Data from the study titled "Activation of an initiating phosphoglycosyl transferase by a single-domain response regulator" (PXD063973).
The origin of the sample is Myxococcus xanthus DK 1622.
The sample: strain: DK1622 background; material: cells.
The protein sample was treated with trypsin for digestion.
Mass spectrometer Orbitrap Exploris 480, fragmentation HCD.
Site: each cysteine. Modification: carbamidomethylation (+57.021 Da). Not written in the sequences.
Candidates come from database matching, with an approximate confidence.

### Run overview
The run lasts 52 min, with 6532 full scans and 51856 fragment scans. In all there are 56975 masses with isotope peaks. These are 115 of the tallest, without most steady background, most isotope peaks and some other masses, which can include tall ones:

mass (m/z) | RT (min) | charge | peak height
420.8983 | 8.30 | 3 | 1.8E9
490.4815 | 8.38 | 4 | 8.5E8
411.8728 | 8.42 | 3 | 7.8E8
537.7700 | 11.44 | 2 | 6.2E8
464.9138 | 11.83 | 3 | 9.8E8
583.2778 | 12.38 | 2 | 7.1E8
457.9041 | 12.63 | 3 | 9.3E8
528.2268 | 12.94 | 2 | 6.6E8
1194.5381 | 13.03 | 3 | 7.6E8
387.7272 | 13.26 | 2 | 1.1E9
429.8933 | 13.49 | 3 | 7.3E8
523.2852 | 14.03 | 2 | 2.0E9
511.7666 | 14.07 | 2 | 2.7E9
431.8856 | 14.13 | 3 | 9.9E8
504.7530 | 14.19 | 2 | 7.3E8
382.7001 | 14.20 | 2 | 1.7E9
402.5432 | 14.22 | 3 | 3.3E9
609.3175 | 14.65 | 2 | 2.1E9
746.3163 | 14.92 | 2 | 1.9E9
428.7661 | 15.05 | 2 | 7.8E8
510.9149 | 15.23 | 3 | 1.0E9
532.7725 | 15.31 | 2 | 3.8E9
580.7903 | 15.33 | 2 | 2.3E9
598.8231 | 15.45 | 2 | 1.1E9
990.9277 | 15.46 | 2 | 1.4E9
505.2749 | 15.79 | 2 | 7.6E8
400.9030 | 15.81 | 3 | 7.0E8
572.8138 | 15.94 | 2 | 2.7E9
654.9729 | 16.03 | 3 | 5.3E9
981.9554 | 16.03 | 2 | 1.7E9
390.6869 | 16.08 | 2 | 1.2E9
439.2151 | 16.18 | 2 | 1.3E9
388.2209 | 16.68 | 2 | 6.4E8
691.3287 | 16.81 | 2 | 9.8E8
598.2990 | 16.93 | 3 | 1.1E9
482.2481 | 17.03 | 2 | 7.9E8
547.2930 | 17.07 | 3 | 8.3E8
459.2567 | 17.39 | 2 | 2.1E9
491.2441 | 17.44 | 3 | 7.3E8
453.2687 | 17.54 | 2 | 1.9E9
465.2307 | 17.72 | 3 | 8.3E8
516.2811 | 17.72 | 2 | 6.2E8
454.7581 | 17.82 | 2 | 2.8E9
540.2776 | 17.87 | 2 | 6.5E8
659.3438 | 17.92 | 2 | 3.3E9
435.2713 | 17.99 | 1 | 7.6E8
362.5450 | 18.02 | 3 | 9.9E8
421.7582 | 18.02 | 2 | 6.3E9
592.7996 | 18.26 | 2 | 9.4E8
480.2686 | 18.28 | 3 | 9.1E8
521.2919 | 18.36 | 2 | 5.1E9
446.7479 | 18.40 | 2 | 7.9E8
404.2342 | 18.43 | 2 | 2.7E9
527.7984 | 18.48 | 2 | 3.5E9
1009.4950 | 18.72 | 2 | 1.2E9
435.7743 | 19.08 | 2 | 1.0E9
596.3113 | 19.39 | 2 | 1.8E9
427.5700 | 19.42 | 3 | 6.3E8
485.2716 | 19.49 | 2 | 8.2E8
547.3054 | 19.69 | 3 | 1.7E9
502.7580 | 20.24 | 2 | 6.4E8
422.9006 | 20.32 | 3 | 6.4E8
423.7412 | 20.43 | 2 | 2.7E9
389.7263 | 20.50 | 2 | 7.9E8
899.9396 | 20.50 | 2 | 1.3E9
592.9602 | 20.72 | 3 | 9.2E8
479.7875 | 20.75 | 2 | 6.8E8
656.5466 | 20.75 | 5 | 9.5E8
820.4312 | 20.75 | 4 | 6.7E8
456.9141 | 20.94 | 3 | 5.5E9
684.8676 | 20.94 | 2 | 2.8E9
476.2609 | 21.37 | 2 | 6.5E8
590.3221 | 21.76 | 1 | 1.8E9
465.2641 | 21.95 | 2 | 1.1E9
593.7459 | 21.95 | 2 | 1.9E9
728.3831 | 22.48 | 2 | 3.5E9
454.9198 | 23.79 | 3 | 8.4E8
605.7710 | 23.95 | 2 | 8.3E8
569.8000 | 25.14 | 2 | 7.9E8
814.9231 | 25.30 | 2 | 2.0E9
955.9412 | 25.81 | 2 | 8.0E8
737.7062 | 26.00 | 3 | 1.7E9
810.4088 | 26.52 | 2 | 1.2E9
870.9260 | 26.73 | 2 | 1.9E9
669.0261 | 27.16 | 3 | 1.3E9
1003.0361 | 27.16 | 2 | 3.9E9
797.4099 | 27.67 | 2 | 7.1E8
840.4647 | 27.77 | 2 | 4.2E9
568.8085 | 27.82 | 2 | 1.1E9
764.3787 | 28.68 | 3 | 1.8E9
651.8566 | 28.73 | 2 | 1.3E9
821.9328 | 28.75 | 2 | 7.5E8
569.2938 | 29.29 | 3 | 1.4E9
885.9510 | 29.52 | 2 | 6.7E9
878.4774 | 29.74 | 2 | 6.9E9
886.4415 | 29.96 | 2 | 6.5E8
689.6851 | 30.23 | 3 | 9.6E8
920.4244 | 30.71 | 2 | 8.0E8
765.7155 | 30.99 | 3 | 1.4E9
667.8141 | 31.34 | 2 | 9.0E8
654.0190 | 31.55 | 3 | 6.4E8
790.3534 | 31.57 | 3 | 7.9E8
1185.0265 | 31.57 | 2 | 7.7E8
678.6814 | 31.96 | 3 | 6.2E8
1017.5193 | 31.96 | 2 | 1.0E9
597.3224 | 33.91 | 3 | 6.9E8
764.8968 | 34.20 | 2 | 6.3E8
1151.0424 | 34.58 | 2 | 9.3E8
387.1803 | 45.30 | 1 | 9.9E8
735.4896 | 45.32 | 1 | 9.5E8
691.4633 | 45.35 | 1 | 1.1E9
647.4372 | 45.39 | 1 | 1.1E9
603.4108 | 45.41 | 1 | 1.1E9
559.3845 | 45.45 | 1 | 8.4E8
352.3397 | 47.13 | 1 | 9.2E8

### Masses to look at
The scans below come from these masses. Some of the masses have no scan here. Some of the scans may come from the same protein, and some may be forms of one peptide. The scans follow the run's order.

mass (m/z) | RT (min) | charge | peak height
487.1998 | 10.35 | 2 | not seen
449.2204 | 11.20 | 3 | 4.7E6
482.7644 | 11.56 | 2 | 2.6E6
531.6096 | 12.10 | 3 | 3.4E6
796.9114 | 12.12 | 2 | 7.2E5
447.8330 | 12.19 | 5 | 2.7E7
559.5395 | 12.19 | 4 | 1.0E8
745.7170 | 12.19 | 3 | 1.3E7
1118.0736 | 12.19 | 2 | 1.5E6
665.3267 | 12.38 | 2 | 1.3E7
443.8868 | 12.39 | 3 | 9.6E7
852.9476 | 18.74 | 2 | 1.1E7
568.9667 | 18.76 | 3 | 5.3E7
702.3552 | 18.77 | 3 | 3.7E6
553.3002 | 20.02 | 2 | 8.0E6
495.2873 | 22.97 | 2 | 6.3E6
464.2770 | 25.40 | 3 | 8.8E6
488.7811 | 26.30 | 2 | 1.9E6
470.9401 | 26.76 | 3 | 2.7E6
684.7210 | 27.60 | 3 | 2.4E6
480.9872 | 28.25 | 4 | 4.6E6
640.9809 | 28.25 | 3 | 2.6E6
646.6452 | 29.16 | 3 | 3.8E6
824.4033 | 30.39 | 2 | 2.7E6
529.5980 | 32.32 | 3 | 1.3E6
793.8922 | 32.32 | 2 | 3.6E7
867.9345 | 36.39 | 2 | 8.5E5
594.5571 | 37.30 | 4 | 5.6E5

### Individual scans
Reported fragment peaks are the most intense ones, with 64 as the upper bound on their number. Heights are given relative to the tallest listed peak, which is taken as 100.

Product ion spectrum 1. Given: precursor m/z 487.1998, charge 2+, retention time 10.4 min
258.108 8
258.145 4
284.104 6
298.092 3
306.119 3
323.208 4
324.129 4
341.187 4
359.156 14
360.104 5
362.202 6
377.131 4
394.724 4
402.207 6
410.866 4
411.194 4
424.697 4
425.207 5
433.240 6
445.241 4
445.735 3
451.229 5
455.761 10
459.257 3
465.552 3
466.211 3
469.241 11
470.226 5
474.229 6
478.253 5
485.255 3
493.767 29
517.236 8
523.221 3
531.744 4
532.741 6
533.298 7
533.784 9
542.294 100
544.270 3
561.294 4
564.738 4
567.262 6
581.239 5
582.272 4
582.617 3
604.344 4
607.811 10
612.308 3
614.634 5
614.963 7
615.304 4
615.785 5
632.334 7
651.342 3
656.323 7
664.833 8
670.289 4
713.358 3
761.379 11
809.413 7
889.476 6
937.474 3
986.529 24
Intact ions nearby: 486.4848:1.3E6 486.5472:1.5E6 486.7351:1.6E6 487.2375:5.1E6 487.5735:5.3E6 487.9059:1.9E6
Peak labels:
523.221 y5
670.289 y6 +F
Match: SSEFGM[Oxidation]GDK [good]
Probable co-eluting peptide: MNMPPKEAQASQK, 3+, precursor 487.24. Ions: y3 362.202, b3 377.131, y4 433.240, y6 632.334, y7 761.379, y8 889.476, y9 986.529

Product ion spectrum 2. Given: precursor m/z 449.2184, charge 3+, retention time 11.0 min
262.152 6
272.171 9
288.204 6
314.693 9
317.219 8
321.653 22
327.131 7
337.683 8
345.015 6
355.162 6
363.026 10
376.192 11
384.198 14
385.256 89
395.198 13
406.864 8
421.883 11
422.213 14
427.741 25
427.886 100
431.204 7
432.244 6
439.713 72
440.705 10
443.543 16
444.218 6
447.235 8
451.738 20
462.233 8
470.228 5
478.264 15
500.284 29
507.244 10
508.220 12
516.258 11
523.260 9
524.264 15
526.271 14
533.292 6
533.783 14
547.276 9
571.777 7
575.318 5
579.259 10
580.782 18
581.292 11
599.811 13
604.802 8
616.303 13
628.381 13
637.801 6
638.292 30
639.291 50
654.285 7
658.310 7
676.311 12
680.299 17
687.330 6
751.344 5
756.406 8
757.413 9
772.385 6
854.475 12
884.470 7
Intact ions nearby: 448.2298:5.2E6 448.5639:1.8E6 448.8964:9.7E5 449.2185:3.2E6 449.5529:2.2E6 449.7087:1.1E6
Peak labels:
288.204 y2 +LR
385.256 y3 +P
500.284 y4 +D
628.381 y5 +K
314.693 y5²⁺
854.475 y7 +PE
427.741 y7²⁺
478.264 y8²⁺ +T
599.811 y10²⁺ +DQ
533.292 y9-H2O²⁺
533.783 y9-NH3²⁺
327.131 b3-CH4SO
427.886 prec-CH4SO³⁺
443.543 prec-NH3³⁺
470.228 internal PEKD
Match: M[Oxidation]DQTPEKDPLR [firm]

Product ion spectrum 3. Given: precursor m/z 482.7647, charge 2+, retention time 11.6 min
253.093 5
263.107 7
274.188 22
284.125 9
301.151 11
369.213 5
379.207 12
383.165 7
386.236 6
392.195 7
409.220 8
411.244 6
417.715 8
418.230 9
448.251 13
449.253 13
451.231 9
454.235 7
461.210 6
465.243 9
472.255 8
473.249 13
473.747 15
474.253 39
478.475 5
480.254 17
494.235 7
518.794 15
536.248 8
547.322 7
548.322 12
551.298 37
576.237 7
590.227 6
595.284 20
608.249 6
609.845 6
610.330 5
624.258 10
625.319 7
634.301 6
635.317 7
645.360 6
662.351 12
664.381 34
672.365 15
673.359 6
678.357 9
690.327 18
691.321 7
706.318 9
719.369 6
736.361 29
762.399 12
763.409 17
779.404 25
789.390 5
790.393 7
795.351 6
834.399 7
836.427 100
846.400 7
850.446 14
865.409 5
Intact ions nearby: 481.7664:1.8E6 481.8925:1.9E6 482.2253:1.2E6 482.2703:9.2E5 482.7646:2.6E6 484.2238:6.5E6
Peak labels:
409.220 y3 +YAR
480.254 y4 +A
551.298 y5 +A
664.381 y6 +L
779.404 y7 +D
836.427 y8 +G
301.151 b3 +KGD
719.369 b7
392.195 y3-NH3
284.125 b3-NH3
474.253 prec-NH3²⁺
Match: KGDLAAYAR [firm]

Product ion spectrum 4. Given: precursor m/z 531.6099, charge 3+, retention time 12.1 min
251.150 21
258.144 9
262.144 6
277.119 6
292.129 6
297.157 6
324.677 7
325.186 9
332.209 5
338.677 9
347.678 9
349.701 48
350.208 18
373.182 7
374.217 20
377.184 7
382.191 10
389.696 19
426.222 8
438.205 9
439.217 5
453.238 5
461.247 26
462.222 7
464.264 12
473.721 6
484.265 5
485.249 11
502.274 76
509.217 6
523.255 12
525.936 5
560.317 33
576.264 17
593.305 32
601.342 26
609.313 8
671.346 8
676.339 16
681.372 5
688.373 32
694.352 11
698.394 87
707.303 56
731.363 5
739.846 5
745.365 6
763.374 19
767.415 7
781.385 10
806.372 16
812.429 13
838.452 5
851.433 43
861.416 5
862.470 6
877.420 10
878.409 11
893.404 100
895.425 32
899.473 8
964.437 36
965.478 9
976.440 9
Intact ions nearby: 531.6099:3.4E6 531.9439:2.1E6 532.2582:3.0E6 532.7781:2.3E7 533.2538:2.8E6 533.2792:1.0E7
Peak labels:
374.217 y3 +AQR
502.274 y4 +Q
601.342 y5 +V
698.394 y6 +P
349.701 y6²⁺
812.429 y7 +N
899.473 y8 +S
251.150 b2 +HL
464.264 b4 +VN
593.305 b5 +E
297.157 b5²⁺
694.352 b6 +T
347.678 b6²⁺
781.385 b7 +S
895.425 b8 +N
484.265 y4-H2O
485.249 y4-NH3
681.372 y6-NH3
332.209 b3-H2O
676.339 b6-H2O
338.677 b6-H2O²⁺
763.374 b7-H2O
382.191 b7-H2O²⁺
877.420 b8-H2O
878.409 b8-NH3
439.217 b8-H2O²⁺
525.936 prec-NH3³⁺
325.186 internal PVQ
Match: HLVNETSNPVQAQR [firm]
Probable co-eluting peptide: VASVMNAEDK, 2+, precursor 532.26. Ions: b3 258.144, y4 462.222, y5 576.264, y6 707.303, y7 806.372, y8 893.404, y9 964.437

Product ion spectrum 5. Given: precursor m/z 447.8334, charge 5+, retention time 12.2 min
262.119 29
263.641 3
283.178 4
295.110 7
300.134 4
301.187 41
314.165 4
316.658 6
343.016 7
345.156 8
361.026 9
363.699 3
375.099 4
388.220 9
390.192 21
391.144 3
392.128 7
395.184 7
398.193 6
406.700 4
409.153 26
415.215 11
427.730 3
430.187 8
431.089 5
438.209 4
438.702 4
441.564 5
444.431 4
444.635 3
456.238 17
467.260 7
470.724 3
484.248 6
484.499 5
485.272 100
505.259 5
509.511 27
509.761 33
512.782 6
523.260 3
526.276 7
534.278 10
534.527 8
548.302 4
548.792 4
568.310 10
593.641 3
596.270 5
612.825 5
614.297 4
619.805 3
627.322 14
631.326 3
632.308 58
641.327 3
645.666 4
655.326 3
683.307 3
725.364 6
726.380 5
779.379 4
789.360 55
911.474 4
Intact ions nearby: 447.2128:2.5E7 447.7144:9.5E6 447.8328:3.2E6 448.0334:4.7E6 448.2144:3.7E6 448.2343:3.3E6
Peak labels:
526.276 y4
263.641 y4²⁺
627.322 y5 +T
314.165 y5²⁺
363.699 y6²⁺ +V
427.730 y8²⁺ +GA
911.474 y9 +G
456.238 y9²⁺
512.782 y10²⁺ +L
548.302 y11²⁺ +A
612.825 y12²⁺ +E
444.431 prec-NH3⁵⁺
444.635 prec-NH3⁵⁺ 13C
Match: TVTHEEVSKEALGGAVTHNQK [good]
Probable co-eluting peptide: NFM[Oxidation]PSPGK, 2+, precursor 447.21. Ions: b2 262.119, y3 301.187, y4 388.220, b3 409.153, y5 485.272, y6 632.308, y7 779.379

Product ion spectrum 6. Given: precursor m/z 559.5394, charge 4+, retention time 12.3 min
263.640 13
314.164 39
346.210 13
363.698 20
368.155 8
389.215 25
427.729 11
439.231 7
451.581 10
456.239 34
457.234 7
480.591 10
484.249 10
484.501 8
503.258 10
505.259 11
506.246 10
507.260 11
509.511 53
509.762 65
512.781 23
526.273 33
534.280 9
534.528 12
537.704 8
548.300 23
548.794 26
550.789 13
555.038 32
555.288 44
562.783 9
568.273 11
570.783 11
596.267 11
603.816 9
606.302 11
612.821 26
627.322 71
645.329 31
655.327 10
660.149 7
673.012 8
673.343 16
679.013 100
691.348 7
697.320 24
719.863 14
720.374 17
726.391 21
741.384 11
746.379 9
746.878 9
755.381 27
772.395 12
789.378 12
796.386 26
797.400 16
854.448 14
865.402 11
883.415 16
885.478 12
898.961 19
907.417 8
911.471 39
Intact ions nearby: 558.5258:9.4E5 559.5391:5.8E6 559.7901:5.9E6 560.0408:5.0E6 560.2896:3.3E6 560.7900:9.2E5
The same neutral mass as scan 5, in a different charge state and at about the same time. Shared peaks include that scan's y5²⁺, y6²⁺, y8²⁺, y9, y9²⁺, y10²⁺, y11²⁺ and y12²⁺.
Peak labels:
389.215 y3 +NQK
526.273 y4 +H
263.640 y4²⁺
627.322 y5 +T
314.164 y5²⁺
726.391 y6 +V
363.698 y6²⁺
854.448 y8 +GA
427.729 y8²⁺
911.471 y9 +G
456.239 y9²⁺
512.781 y10²⁺ +L
548.300 y11²⁺ +A
612.821 y12²⁺ +E
451.581 y13³⁺ +K
480.591 y14³⁺ +S
898.961 y17²⁺ +EEV
645.329 y18³⁺ +H
484.249 y18⁴⁺
679.013 y19³⁺ +T
509.511 y19⁴⁺
534.280 y20⁴⁺ +V
439.231 b4
568.273 b5 +E
697.320 b6 +E
796.386 b7 +V
883.415 b8 +S
570.783 b10²⁺ +KE
606.302 b11²⁺ +A
691.348 b13²⁺ +LG
719.863 b14²⁺ +G
755.381 b15²⁺ +A
603.816 y12-H2O²⁺
865.402 b8-H2O
746.379 b15-H2O²⁺
555.038 prec-H2O⁴⁺
555.288 prec-NH3⁴⁺
368.155 internal THE
484.501 y18⁴⁺ 13C
509.762 y19⁴⁺ 13C
534.528 y20⁴⁺ 13C
746.878 b15-H2O²⁺ 13C
Match: TVTHEEVSKEALGGAVTHNQK [firm]

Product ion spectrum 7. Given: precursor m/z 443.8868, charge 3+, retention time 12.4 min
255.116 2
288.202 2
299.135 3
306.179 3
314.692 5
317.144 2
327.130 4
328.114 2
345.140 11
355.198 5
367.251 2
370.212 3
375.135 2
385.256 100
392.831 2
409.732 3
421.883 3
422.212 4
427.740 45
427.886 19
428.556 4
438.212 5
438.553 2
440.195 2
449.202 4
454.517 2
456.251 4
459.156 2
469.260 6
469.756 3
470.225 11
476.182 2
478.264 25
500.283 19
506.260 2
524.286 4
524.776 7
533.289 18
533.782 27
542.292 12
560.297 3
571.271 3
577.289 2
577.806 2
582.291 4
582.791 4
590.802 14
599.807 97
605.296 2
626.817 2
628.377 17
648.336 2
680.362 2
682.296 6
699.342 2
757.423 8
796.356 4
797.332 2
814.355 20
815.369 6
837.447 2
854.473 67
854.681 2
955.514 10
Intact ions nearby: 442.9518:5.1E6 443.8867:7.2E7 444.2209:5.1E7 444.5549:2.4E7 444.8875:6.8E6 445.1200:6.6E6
Against scan 2, the neutral mass is about 15.99 Da lighter. Shared peaks include that scan's y3, y4, y5, y5²⁺, y7, y7²⁺, y8²⁺ and y10²⁺.
Peak labels:
288.202 y2 +LR
385.256 y3 +P
500.283 y4 +D
628.377 y5 +K
314.692 y5²⁺
757.423 y6 +E
854.473 y7 +P
427.740 y7²⁺
955.514 y8 +T
478.264 y8²⁺
542.292 y9²⁺ +Q
599.807 y10²⁺ +D
375.135 b3 +MDQ
476.182 b4 +T
306.179 y5-NH3²⁺
370.212 y6-H2O²⁺
837.447 y7-NH3
469.260 y8-H2O²⁺
469.756 y8-NH3²⁺
533.289 y9-H2O²⁺
533.782 y9-NH3²⁺
590.802 y10-H2O²⁺
459.156 b4-NH3
438.212 prec-NH3³⁺
327.130 internal DQT-H2O
345.140 internal DQT
355.198 internal PEK
470.225 internal PEKD
680.362 internal PEKDPL
Match: MDQTPEKDPLR [firm]

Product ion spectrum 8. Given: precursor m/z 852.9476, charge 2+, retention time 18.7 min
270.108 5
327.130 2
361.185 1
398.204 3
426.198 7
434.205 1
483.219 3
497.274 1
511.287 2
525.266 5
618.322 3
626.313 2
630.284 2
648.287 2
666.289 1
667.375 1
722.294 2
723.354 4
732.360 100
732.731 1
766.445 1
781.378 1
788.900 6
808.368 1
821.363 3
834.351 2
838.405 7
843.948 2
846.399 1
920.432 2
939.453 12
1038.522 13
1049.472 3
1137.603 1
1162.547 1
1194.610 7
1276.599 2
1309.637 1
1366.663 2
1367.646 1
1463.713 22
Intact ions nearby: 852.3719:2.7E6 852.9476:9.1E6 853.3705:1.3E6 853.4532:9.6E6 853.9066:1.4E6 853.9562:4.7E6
Peak labels:
361.185 y3 +EGR
618.322 y6 +GTV
781.378 y7 +Y
838.405 y8 +G
939.453 y9 +T
1038.522 y10 +V
1194.610 y12 +GV
1309.637 y13 +D
1366.663 y14 +G
1463.713 y15 +P
732.360 y15²⁺
788.900 y16²⁺ +I
511.287 b5
667.375 b7 +GV
766.445 b8 +V
723.354 y15-H2O²⁺
843.948 prec-H2O²⁺
270.108 internal PGD
327.130 internal PGDG
426.198 internal PGDGV
525.266 internal PGDGVV
Match: KIPGDGVVTGYGTVEGR [firm]

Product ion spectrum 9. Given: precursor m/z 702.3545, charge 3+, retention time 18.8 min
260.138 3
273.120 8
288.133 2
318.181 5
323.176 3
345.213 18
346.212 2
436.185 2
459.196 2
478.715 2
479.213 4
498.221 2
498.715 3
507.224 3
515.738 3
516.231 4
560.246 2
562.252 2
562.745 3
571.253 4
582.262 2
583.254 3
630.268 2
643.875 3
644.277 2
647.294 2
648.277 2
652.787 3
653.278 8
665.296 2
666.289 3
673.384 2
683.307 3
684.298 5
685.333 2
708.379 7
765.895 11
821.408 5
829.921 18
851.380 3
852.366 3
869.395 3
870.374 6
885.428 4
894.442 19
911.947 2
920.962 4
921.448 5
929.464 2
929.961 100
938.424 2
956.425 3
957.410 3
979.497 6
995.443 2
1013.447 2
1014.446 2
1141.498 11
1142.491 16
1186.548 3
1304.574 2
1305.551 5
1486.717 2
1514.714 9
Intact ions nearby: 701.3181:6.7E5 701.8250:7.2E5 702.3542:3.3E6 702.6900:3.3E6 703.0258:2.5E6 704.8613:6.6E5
Peak labels:
345.213 y3 +PTK
673.384 y7
708.379 y13²⁺
765.895 y14²⁺ +D
829.921 y15²⁺ +Q
894.442 y16²⁺ +E
929.961 y17²⁺ +A
979.497 y18²⁺ +V
318.181 b3 +FVA
821.408 y15-NH3²⁺
920.962 y17-H2O²⁺
921.448 y17-NH3²⁺
Match: FVAEQDESLRQETGGLPTK [firm]

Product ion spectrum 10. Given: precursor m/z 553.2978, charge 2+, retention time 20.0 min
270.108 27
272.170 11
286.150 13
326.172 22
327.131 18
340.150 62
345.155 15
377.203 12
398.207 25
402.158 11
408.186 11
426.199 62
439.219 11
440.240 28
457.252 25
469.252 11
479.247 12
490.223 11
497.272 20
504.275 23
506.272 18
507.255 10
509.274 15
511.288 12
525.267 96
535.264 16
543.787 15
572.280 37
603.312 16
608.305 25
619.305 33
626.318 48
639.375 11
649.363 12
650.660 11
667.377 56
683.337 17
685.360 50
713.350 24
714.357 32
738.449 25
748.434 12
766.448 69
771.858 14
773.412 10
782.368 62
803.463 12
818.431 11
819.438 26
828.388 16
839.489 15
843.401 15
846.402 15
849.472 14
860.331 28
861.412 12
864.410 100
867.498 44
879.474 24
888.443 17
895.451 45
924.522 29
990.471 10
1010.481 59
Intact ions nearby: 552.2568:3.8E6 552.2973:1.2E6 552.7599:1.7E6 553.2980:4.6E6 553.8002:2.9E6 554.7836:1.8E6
Against scan 8, the neutral mass is about 599.30 Da lighter. Shared peaks include that scan's b5, b7 and b8. Shifted by that mass: scan 8's y9 to 340.150 (y3 here), y10 to 439.219 (y4 here), y15 to 864.410 (y9 here).
Peak labels:
340.150 y3 +TGY
439.219 y4 +V
864.410 y9
511.288 b5
667.377 b7 +GV
766.448 b8 +V
867.498 b9 +T
924.522 b10 +G
846.402 y9-H2O
649.363 b7-H2O
748.434 b8-H2O
738.449 a8
270.108 internal PGD
327.131 internal PGDG
426.199 internal PGDGV
525.267 internal PGDGVV
Match: KIPGDGVVTGY [firm]

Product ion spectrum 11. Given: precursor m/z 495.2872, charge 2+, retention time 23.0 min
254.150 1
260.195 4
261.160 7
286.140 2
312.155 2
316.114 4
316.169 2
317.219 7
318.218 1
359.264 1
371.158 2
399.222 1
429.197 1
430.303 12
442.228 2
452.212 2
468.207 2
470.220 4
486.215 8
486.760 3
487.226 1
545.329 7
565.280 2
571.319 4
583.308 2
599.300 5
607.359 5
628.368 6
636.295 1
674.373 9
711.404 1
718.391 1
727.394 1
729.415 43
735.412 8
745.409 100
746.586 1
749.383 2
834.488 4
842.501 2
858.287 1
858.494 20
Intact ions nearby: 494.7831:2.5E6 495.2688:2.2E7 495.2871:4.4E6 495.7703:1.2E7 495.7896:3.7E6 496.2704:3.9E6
Peak labels:
260.195 y2 +IK
359.264 y3 +V
628.368 y6 +GPD
729.415 y7 +T
842.501 y8 +I
261.160 b2 +FI
711.404 y7-H2O
312.155 internal PDV
371.158 internal TGPD
Match: FITGPDVIK [firm]

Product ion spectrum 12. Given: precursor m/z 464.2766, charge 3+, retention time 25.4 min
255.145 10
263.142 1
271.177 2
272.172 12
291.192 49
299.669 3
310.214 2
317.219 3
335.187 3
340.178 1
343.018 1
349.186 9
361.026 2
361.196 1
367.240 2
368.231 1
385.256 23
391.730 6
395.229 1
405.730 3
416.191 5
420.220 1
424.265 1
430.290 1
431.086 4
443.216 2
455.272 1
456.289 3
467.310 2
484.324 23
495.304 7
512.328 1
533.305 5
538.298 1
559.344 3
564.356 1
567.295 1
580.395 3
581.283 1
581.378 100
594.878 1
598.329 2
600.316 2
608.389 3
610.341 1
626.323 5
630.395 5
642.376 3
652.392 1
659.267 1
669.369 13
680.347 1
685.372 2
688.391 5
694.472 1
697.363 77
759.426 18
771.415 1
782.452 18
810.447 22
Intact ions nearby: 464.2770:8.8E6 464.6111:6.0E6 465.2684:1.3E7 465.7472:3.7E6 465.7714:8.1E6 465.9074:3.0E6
Peak labels:
272.172 y2 +PR
385.256 y3 +I
484.324 y4 +V
581.378 y5 +P
291.192 y5²⁺
594.878 y11²⁺
652.392 y12²⁺ +D
416.191 b4
626.323 b6 +PL
697.363 b7 +A
349.186 b7²⁺
810.447 b8 +I
405.730 b8²⁺
255.145 y2-NH3
368.231 y3-NH3
564.356 y5-NH3
340.178 b7-H2O²⁺
598.329 a6
669.369 a7
782.452 a8
310.214 internal IPV
424.265 internal GRPL
Match: SDGRPLAIPVIPR [firm]
Probable co-eluting peptide: GLAEEILGK, 2+, precursor 465.27. Ions: y3 317.219, y5 559.344, y6 688.391, y7 759.426

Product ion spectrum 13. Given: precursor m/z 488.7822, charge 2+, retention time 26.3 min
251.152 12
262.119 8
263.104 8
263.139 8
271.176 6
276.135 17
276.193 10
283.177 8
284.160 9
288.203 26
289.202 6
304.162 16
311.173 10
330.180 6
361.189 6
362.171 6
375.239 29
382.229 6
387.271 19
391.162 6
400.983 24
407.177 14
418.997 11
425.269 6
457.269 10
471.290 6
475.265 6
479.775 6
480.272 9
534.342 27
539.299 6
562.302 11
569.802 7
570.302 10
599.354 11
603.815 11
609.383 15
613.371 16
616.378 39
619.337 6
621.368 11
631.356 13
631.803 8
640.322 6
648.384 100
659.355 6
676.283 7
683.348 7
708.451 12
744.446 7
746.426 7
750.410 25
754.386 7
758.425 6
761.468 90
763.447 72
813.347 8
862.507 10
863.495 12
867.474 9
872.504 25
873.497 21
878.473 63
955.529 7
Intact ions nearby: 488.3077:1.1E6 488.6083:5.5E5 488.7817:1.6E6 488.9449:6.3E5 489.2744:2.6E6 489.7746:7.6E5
Peak labels:
288.203 y2 +LR
387.271 y3 +V
534.342 y4 +F
648.384 y5 +N
761.468 y6 +L
862.507 y7 +T
271.176 y2-NH3
631.356 y5-NH3
744.446 y6-NH3
311.173 b3-H2O
479.775 prec-H2O²⁺
480.272 prec-NH3²⁺
361.189 internal NFV
Match: NTLNFVLR [firm]

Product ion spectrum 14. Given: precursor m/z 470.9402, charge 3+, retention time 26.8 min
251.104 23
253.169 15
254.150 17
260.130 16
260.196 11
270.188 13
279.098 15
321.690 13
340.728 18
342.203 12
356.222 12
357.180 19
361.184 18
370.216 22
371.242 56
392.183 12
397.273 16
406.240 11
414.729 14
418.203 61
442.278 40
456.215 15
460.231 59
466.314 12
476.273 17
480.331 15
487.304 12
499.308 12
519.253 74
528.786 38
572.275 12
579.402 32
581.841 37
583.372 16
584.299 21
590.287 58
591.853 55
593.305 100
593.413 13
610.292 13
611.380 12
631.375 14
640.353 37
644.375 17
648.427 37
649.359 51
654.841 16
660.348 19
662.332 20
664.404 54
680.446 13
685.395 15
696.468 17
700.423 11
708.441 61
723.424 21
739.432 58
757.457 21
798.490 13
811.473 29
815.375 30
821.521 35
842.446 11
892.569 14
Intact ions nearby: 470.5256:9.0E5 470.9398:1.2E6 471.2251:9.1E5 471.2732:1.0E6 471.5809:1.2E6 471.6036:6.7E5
Peak labels:
361.184 y3 +GER
418.203 y4 +G
519.253 y5 +T
260.130 y5²⁺
590.287 y6 +A
591.853 y11²⁺
649.359 y12²⁺ +D
342.203 b3 +LDL
708.441 b6 +RPL
821.521 b7 +L
892.569 b8 +A
572.275 y6-H2O
640.353 y12-H2O²⁺
680.446 a6
480.331 internal LRPL
Match: LDLRPLLATGGER [firm]

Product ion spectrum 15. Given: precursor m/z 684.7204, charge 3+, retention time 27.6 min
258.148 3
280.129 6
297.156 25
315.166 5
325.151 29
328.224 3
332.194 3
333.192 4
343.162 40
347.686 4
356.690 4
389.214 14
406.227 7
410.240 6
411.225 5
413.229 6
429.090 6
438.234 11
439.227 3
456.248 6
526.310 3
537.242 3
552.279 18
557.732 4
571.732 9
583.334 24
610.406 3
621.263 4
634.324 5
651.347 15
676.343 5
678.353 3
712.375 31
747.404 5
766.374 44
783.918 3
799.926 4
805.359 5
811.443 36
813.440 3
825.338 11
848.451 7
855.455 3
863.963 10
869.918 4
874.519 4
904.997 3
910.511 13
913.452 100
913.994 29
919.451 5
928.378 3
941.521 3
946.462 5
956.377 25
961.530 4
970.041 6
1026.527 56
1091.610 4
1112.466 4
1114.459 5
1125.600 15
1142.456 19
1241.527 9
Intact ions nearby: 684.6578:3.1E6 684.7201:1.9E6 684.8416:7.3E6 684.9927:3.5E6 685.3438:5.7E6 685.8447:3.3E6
Peak labels:
634.324 y5
747.404 y6 +L
848.451 y7 +T
961.530 y8 +L
799.926 y14²⁺
863.963 y15²⁺ +Q
970.041 y17²⁺ +LV
610.406 b5
1091.610 b10
258.148 y2-NH3
855.455 y15-NH3²⁺
904.997 y16-NH3²⁺
Match: LLVQRPPGTELTLEMVQK [good]
Probable co-eluting peptide: DSLHEQDMWVVEGLTHR, 3+, precursor 684.66. Ions: y4 526.310, y6 712.375, y7 811.443, b7 825.338, y8 910.511, b8 956.377, b9 1142.456, b10 1241.527

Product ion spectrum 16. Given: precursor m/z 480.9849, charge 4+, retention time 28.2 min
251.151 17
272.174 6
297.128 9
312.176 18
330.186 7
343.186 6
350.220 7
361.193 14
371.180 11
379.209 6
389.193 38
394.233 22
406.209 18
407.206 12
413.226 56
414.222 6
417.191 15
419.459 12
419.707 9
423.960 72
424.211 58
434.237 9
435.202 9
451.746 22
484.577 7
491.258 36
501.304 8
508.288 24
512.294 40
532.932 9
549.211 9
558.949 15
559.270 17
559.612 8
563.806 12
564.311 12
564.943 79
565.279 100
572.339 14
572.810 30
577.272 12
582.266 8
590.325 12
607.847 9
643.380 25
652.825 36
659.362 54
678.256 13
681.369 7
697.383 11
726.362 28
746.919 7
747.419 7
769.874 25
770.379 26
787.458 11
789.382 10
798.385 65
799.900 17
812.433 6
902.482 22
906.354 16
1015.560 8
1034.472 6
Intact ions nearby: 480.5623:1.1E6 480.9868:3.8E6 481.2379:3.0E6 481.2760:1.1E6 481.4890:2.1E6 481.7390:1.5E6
Peak labels:
312.176 y2 +HR
413.226 y3 +T
512.294 y4 +V
659.362 y5 +F
330.186 y5²⁺
787.458 y6 +K
394.233 y6²⁺
902.482 y7 +D
451.746 y7²⁺
1015.560 y8 +L
508.288 y8²⁺
572.810 y9²⁺ +E
652.825 y10²⁺ +C
726.362 y11²⁺ +F
484.577 y11³⁺
769.874 y12²⁺ +S
798.385 y13²⁺ +G
564.943 y14³⁺ +P
423.960 y14⁴⁺
563.806 y9-H2O²⁺
789.382 y13-H2O²⁺
549.211 internal PGSFC
678.256 internal PGSFCE
424.211 y14⁴⁺ 13C
564.311 y9-H2O²⁺ 13C
565.279 y14³⁺ 13C
770.379 y12²⁺ 13C
Match: LDPGSFCELDKFVTHR [firm]

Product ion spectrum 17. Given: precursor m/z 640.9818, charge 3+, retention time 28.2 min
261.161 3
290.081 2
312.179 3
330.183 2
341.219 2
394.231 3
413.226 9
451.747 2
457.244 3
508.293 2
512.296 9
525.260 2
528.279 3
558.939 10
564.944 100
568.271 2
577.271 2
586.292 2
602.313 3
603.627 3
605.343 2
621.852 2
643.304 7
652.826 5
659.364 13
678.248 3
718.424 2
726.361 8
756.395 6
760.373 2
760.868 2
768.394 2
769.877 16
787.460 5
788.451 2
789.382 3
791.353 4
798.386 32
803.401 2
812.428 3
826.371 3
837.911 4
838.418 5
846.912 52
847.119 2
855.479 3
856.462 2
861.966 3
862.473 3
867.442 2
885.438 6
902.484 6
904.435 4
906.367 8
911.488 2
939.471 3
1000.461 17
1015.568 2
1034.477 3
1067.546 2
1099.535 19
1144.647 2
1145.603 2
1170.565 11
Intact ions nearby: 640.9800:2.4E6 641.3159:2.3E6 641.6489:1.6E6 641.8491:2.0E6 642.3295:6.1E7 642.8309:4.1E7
The same neutral mass as scan 16, in a different charge state and at about the same time. Shared peaks include scan 16's y7²⁺, y8, y8²⁺, y10²⁺, y11²⁺, y12²⁺, y13²⁺ and y14³⁺.
Peak labels:
312.179 y2 +HR
413.226 y3 +T
512.296 y4 +V
659.364 y5 +F
330.183 y5²⁺
787.460 y6 +K
394.231 y6²⁺
902.484 y7 +D
451.747 y7²⁺
1015.568 y8 +L
508.293 y8²⁺
652.826 y10²⁺ +CE
726.361 y11²⁺ +F
769.877 y12²⁺ +S
798.386 y13²⁺ +G
846.912 y14²⁺ +P
564.944 y14³⁺
904.435 y15²⁺ +D
906.367 b8
760.868 y12-H2O²⁺
789.382 y13-H2O²⁺
837.911 y14-H2O²⁺
290.081 internal CE
838.418 y14-H2O²⁺ 13C
Match: LDPGSFCELDKFVTHR [firm]

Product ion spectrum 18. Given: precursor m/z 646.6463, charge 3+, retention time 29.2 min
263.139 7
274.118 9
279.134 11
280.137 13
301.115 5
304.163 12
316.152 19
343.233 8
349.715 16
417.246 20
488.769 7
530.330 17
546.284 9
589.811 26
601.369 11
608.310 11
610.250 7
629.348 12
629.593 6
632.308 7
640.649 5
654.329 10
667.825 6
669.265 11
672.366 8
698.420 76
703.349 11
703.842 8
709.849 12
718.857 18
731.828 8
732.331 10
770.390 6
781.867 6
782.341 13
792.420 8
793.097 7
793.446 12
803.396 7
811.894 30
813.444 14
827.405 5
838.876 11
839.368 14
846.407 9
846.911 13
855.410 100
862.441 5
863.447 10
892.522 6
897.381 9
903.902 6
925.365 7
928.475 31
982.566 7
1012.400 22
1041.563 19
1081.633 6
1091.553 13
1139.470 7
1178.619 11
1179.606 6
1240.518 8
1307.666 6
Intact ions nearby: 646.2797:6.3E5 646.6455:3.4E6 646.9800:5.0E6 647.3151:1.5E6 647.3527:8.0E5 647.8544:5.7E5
Peak labels:
304.163 y2 +ER
417.246 y3 +I
530.330 y4 +L
601.369 y5 +A
698.420 y6 +P
349.715 y6²⁺
813.444 y7 +D
928.475 y8 +D
1041.563 y9 +L
1178.619 y10 +H
589.811 y10²⁺
1307.666 y11 +E
654.329 y11²⁺
718.857 y12²⁺ +E
811.894 y13²⁺ +W
855.410 y14²⁺ +S
316.152 b3 +DLS
897.381 b7
1240.518 b10 +LDD
709.849 y12-H2O²⁺
846.407 y14-H2O²⁺
640.649 prec-H2O³⁺
274.118 internal SW
846.911 y14-H2O²⁺ 13C
Match: DLSWEEHLDDPALIER [firm]

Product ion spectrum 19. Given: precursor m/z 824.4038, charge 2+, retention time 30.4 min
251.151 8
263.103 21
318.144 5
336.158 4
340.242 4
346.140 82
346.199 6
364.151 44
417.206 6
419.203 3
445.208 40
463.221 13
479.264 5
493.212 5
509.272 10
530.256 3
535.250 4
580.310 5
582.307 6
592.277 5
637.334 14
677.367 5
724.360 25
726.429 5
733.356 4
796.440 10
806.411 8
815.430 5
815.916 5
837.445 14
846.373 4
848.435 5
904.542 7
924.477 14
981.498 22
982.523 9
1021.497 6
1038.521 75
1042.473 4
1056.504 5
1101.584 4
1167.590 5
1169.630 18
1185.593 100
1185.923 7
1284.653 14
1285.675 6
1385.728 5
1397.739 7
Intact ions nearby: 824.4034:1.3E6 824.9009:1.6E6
Peak labels:
509.272 y4
580.310 y5 +A
637.334 y6 +G
724.360 y7 +S
837.445 y8 +L
924.477 y9 +S
981.498 y10 +G
1038.521 y11 +G
1185.593 y12 +F
1284.653 y13 +V
1385.728 y14 +T
263.103 b2 +DF
364.151 b3 +T
463.221 b4 +V
1021.497 y11-NH3
1167.590 y12-H2O
346.140 b3-H2O
445.208 b4-H2O
592.277 b5-H2O
336.158 a3
Match: DFTVFGGSLSGAYAQK [firm]

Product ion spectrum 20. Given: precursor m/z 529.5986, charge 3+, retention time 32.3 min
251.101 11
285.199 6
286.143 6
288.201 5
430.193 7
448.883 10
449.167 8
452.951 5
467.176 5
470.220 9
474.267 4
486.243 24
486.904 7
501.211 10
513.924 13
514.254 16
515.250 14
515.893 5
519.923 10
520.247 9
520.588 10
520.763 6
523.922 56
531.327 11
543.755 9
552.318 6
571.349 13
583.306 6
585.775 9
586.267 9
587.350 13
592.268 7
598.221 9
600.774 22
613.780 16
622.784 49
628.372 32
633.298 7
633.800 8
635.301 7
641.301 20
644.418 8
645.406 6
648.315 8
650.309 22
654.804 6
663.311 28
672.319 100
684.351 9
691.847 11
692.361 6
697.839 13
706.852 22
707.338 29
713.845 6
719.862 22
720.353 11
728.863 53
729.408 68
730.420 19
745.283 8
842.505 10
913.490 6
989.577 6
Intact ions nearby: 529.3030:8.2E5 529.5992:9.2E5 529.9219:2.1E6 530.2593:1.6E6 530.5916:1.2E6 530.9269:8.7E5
Against scan 11, the neutral mass is about 597.21 Da heavier. The peaks in common include scan 11's y6, y7 and y8.
Peak labels:
571.349 y5
628.372 y6 +G
729.408 y7 +T
842.505 y8 +I
989.577 y9 +F
467.176 b4
598.221 b5 +M
745.283 b6 +F
449.167 b4-H2O
523.922 prec-NH3³⁺
Match: DTSYMFITGPDVIK [good]

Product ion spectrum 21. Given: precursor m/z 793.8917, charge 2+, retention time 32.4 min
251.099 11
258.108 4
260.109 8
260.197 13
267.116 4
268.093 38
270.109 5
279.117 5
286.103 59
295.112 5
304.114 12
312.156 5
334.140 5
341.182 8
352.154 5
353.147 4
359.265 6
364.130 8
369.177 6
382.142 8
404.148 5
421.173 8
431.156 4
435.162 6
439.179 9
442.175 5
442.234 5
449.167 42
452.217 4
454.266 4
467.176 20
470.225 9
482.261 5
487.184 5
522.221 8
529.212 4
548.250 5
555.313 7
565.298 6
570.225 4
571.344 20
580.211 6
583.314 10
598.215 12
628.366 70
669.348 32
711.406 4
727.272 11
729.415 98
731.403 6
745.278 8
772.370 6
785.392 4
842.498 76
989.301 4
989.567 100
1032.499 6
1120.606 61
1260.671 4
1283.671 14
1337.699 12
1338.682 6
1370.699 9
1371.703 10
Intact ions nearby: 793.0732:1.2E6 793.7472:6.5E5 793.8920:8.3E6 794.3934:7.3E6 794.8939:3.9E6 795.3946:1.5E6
Same neutral mass as scan 20, in a different charge state and at about the same time. Shared peaks include that scan's b4, b5, b6, y5, y6, y7, y8 and y9.
Peak labels:
260.197 y2 +IK
359.265 y3 +V
571.344 y5 +PD
628.366 y6 +G
729.415 y7 +T
842.498 y8 +I
989.567 y9 +F
1120.606 y10 +M
1283.671 y11 +Y
1370.699 y12 +S
304.114 b3 +DTS
467.176 b4 +Y
598.215 b5 +M
745.278 b6 +F
711.406 y7-H2O
286.103 b3-H2O
449.167 b4-H2O
580.211 b5-H2O
727.272 b6-H2O
439.179 a4
570.225 a5
267.116 internal YM-CO
270.109 internal GPD
279.117 internal MF
295.112 internal YM
312.156 internal PDV
364.130 internal SYM-H2O
369.177 internal GPDV
382.142 internal SYM
529.212 internal SYMF
1371.703 y12 13C
Match: DTSYMFITGPDVIK [firm]

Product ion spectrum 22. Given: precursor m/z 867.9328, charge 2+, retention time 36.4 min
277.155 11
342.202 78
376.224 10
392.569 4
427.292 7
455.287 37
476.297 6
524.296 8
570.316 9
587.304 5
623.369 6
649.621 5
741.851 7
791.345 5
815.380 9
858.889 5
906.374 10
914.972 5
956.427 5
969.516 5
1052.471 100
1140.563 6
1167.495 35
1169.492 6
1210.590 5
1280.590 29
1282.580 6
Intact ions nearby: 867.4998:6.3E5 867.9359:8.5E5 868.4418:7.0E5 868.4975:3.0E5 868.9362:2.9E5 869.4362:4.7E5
Peak labels:
1052.471 y9
1167.495 y10 +D
1280.590 y11 +L
342.202 b3 +IDL
455.287 b4 +L
427.292 a4
Match: IDLLLDPGSFCELDK [good]

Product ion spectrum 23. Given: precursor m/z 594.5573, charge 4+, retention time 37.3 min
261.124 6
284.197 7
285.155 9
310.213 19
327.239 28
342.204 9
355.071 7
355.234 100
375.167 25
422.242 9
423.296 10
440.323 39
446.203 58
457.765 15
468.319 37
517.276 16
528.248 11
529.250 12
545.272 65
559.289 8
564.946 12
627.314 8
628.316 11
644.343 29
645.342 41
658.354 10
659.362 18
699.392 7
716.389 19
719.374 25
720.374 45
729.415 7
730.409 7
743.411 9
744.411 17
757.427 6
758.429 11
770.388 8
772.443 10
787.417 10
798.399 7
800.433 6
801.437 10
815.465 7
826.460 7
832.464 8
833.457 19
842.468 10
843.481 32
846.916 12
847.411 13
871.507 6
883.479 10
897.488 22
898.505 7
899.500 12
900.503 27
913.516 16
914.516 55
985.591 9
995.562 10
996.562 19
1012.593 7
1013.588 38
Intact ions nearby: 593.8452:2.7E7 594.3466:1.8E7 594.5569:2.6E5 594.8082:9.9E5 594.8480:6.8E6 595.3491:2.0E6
Relative to scan 17, the neutral mass is about 454.28 Da heavier. The peaks in common include that scan's y5, y14²⁺ and y14³⁺.
Peak labels:
659.362 y5
846.916 y14²⁺
564.946 y14³⁺
342.204 b3 +IDL
847.411 y14²⁺ 13C
Match: IDLLLDPGSFCELDKFVTHR [tentative]

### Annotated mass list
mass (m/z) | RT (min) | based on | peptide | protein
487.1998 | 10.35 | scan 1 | SSEFGM[Oxidation]GDK | pccB
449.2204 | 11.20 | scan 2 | M[Oxidation]DQTPEKDPLR | pccB
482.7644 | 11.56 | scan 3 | KGDLAAYAR | Helicase HerA central domain-containing protein (Q1DBY0)
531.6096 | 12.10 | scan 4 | HLVNETSNPVQAQR | Methyltransferase type 12 domain-containing protein (Q1DA57)
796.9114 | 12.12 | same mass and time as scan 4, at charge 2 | HLVNETSNPVQAQR | Methyltransferase type 12 domain-containing protein (Q1DA57)
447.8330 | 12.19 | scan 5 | TVTHEEVSKEALGGAVTHNQK | pccB
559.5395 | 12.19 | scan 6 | TVTHEEVSKEALGGAVTHNQK | pccB
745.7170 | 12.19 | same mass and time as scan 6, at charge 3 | TVTHEEVSKEALGGAVTHNQK | pccB
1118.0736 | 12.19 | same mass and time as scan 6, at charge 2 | TVTHEEVSKEALGGAVTHNQK | pccB
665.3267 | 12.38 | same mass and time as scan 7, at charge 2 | MDQTPEKDPLR | pccB
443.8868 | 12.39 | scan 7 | MDQTPEKDPLR | pccB
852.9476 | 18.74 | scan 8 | KIPGDGVVTGYGTVEGR | pccB
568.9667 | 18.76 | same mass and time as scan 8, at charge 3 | KIPGDGVVTGYGTVEGR | pccB
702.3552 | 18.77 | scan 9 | FVAEQDESLRQETGGLPTK | Helicase HerA central domain-containing protein (Q1DBY0)
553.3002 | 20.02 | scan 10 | KIPGDGVVTGY | pccB
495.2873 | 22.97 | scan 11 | FITGPDVIK | pccB
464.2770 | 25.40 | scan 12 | SDGRPLAIPVIPR | Helicase HerA central domain-containing protein (Q1DBY0)
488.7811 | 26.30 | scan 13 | NTLNFVLR | Methyltransferase type 12 domain-containing protein (Q1DA57)
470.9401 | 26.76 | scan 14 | LDLRPLLATGGER | Helicase HerA central domain-containing protein (Q1DBY0)
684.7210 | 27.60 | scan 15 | LLVQRPPGTELTLEMVQK | Helicase HerA central domain-containing protein (Q1DBY0)
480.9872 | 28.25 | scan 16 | LDPGSFCELDKFVTHR | pccB
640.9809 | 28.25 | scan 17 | LDPGSFCELDKFVTHR | pccB
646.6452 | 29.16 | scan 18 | DLSWEEHLDDPALIER | Helicase HerA central domain-containing protein (Q1DBY0)
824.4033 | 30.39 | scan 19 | DFTVFGGSLSGAYAQK | pccB
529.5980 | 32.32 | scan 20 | DTSYMFITGPDVIK | pccB
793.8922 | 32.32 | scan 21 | DTSYMFITGPDVIK | pccB
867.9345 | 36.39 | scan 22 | IDLLLDPGSFCELDK | pccB
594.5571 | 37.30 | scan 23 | IDLLLDPGSFCELDKFVTHR (uncertain) | pccB, if the peptide is right

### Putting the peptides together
- Scans 1, 2, 5, 6, 7, 8, 10, 11, 16, 17, 19, 20, 21 and 22: 10 peptides of Propionyl-CoA carboxylase beta chain (pccB, Q1DDA0). These scans cover residues 1-11, 45-90, 98-113 and 192-226 of its 520 residues. Scan 23 may belong here too.
- Scans 3, 9, 12, 14, 15 and 18: 6 peptides of Helicase HerA central domain-containing protein (MXAN_1591, Q1DBY0). These scans cover residues 804-828, 846-858, 904-940 and 954-966 of its 1161 residues.
- Scans 4 and 13: 2 peptides of Methyltransferase type 12 domain-containing protein (MXAN_2245, Q1DA57). These scans cover residues 298-305 and 324-337 of its 401 residues.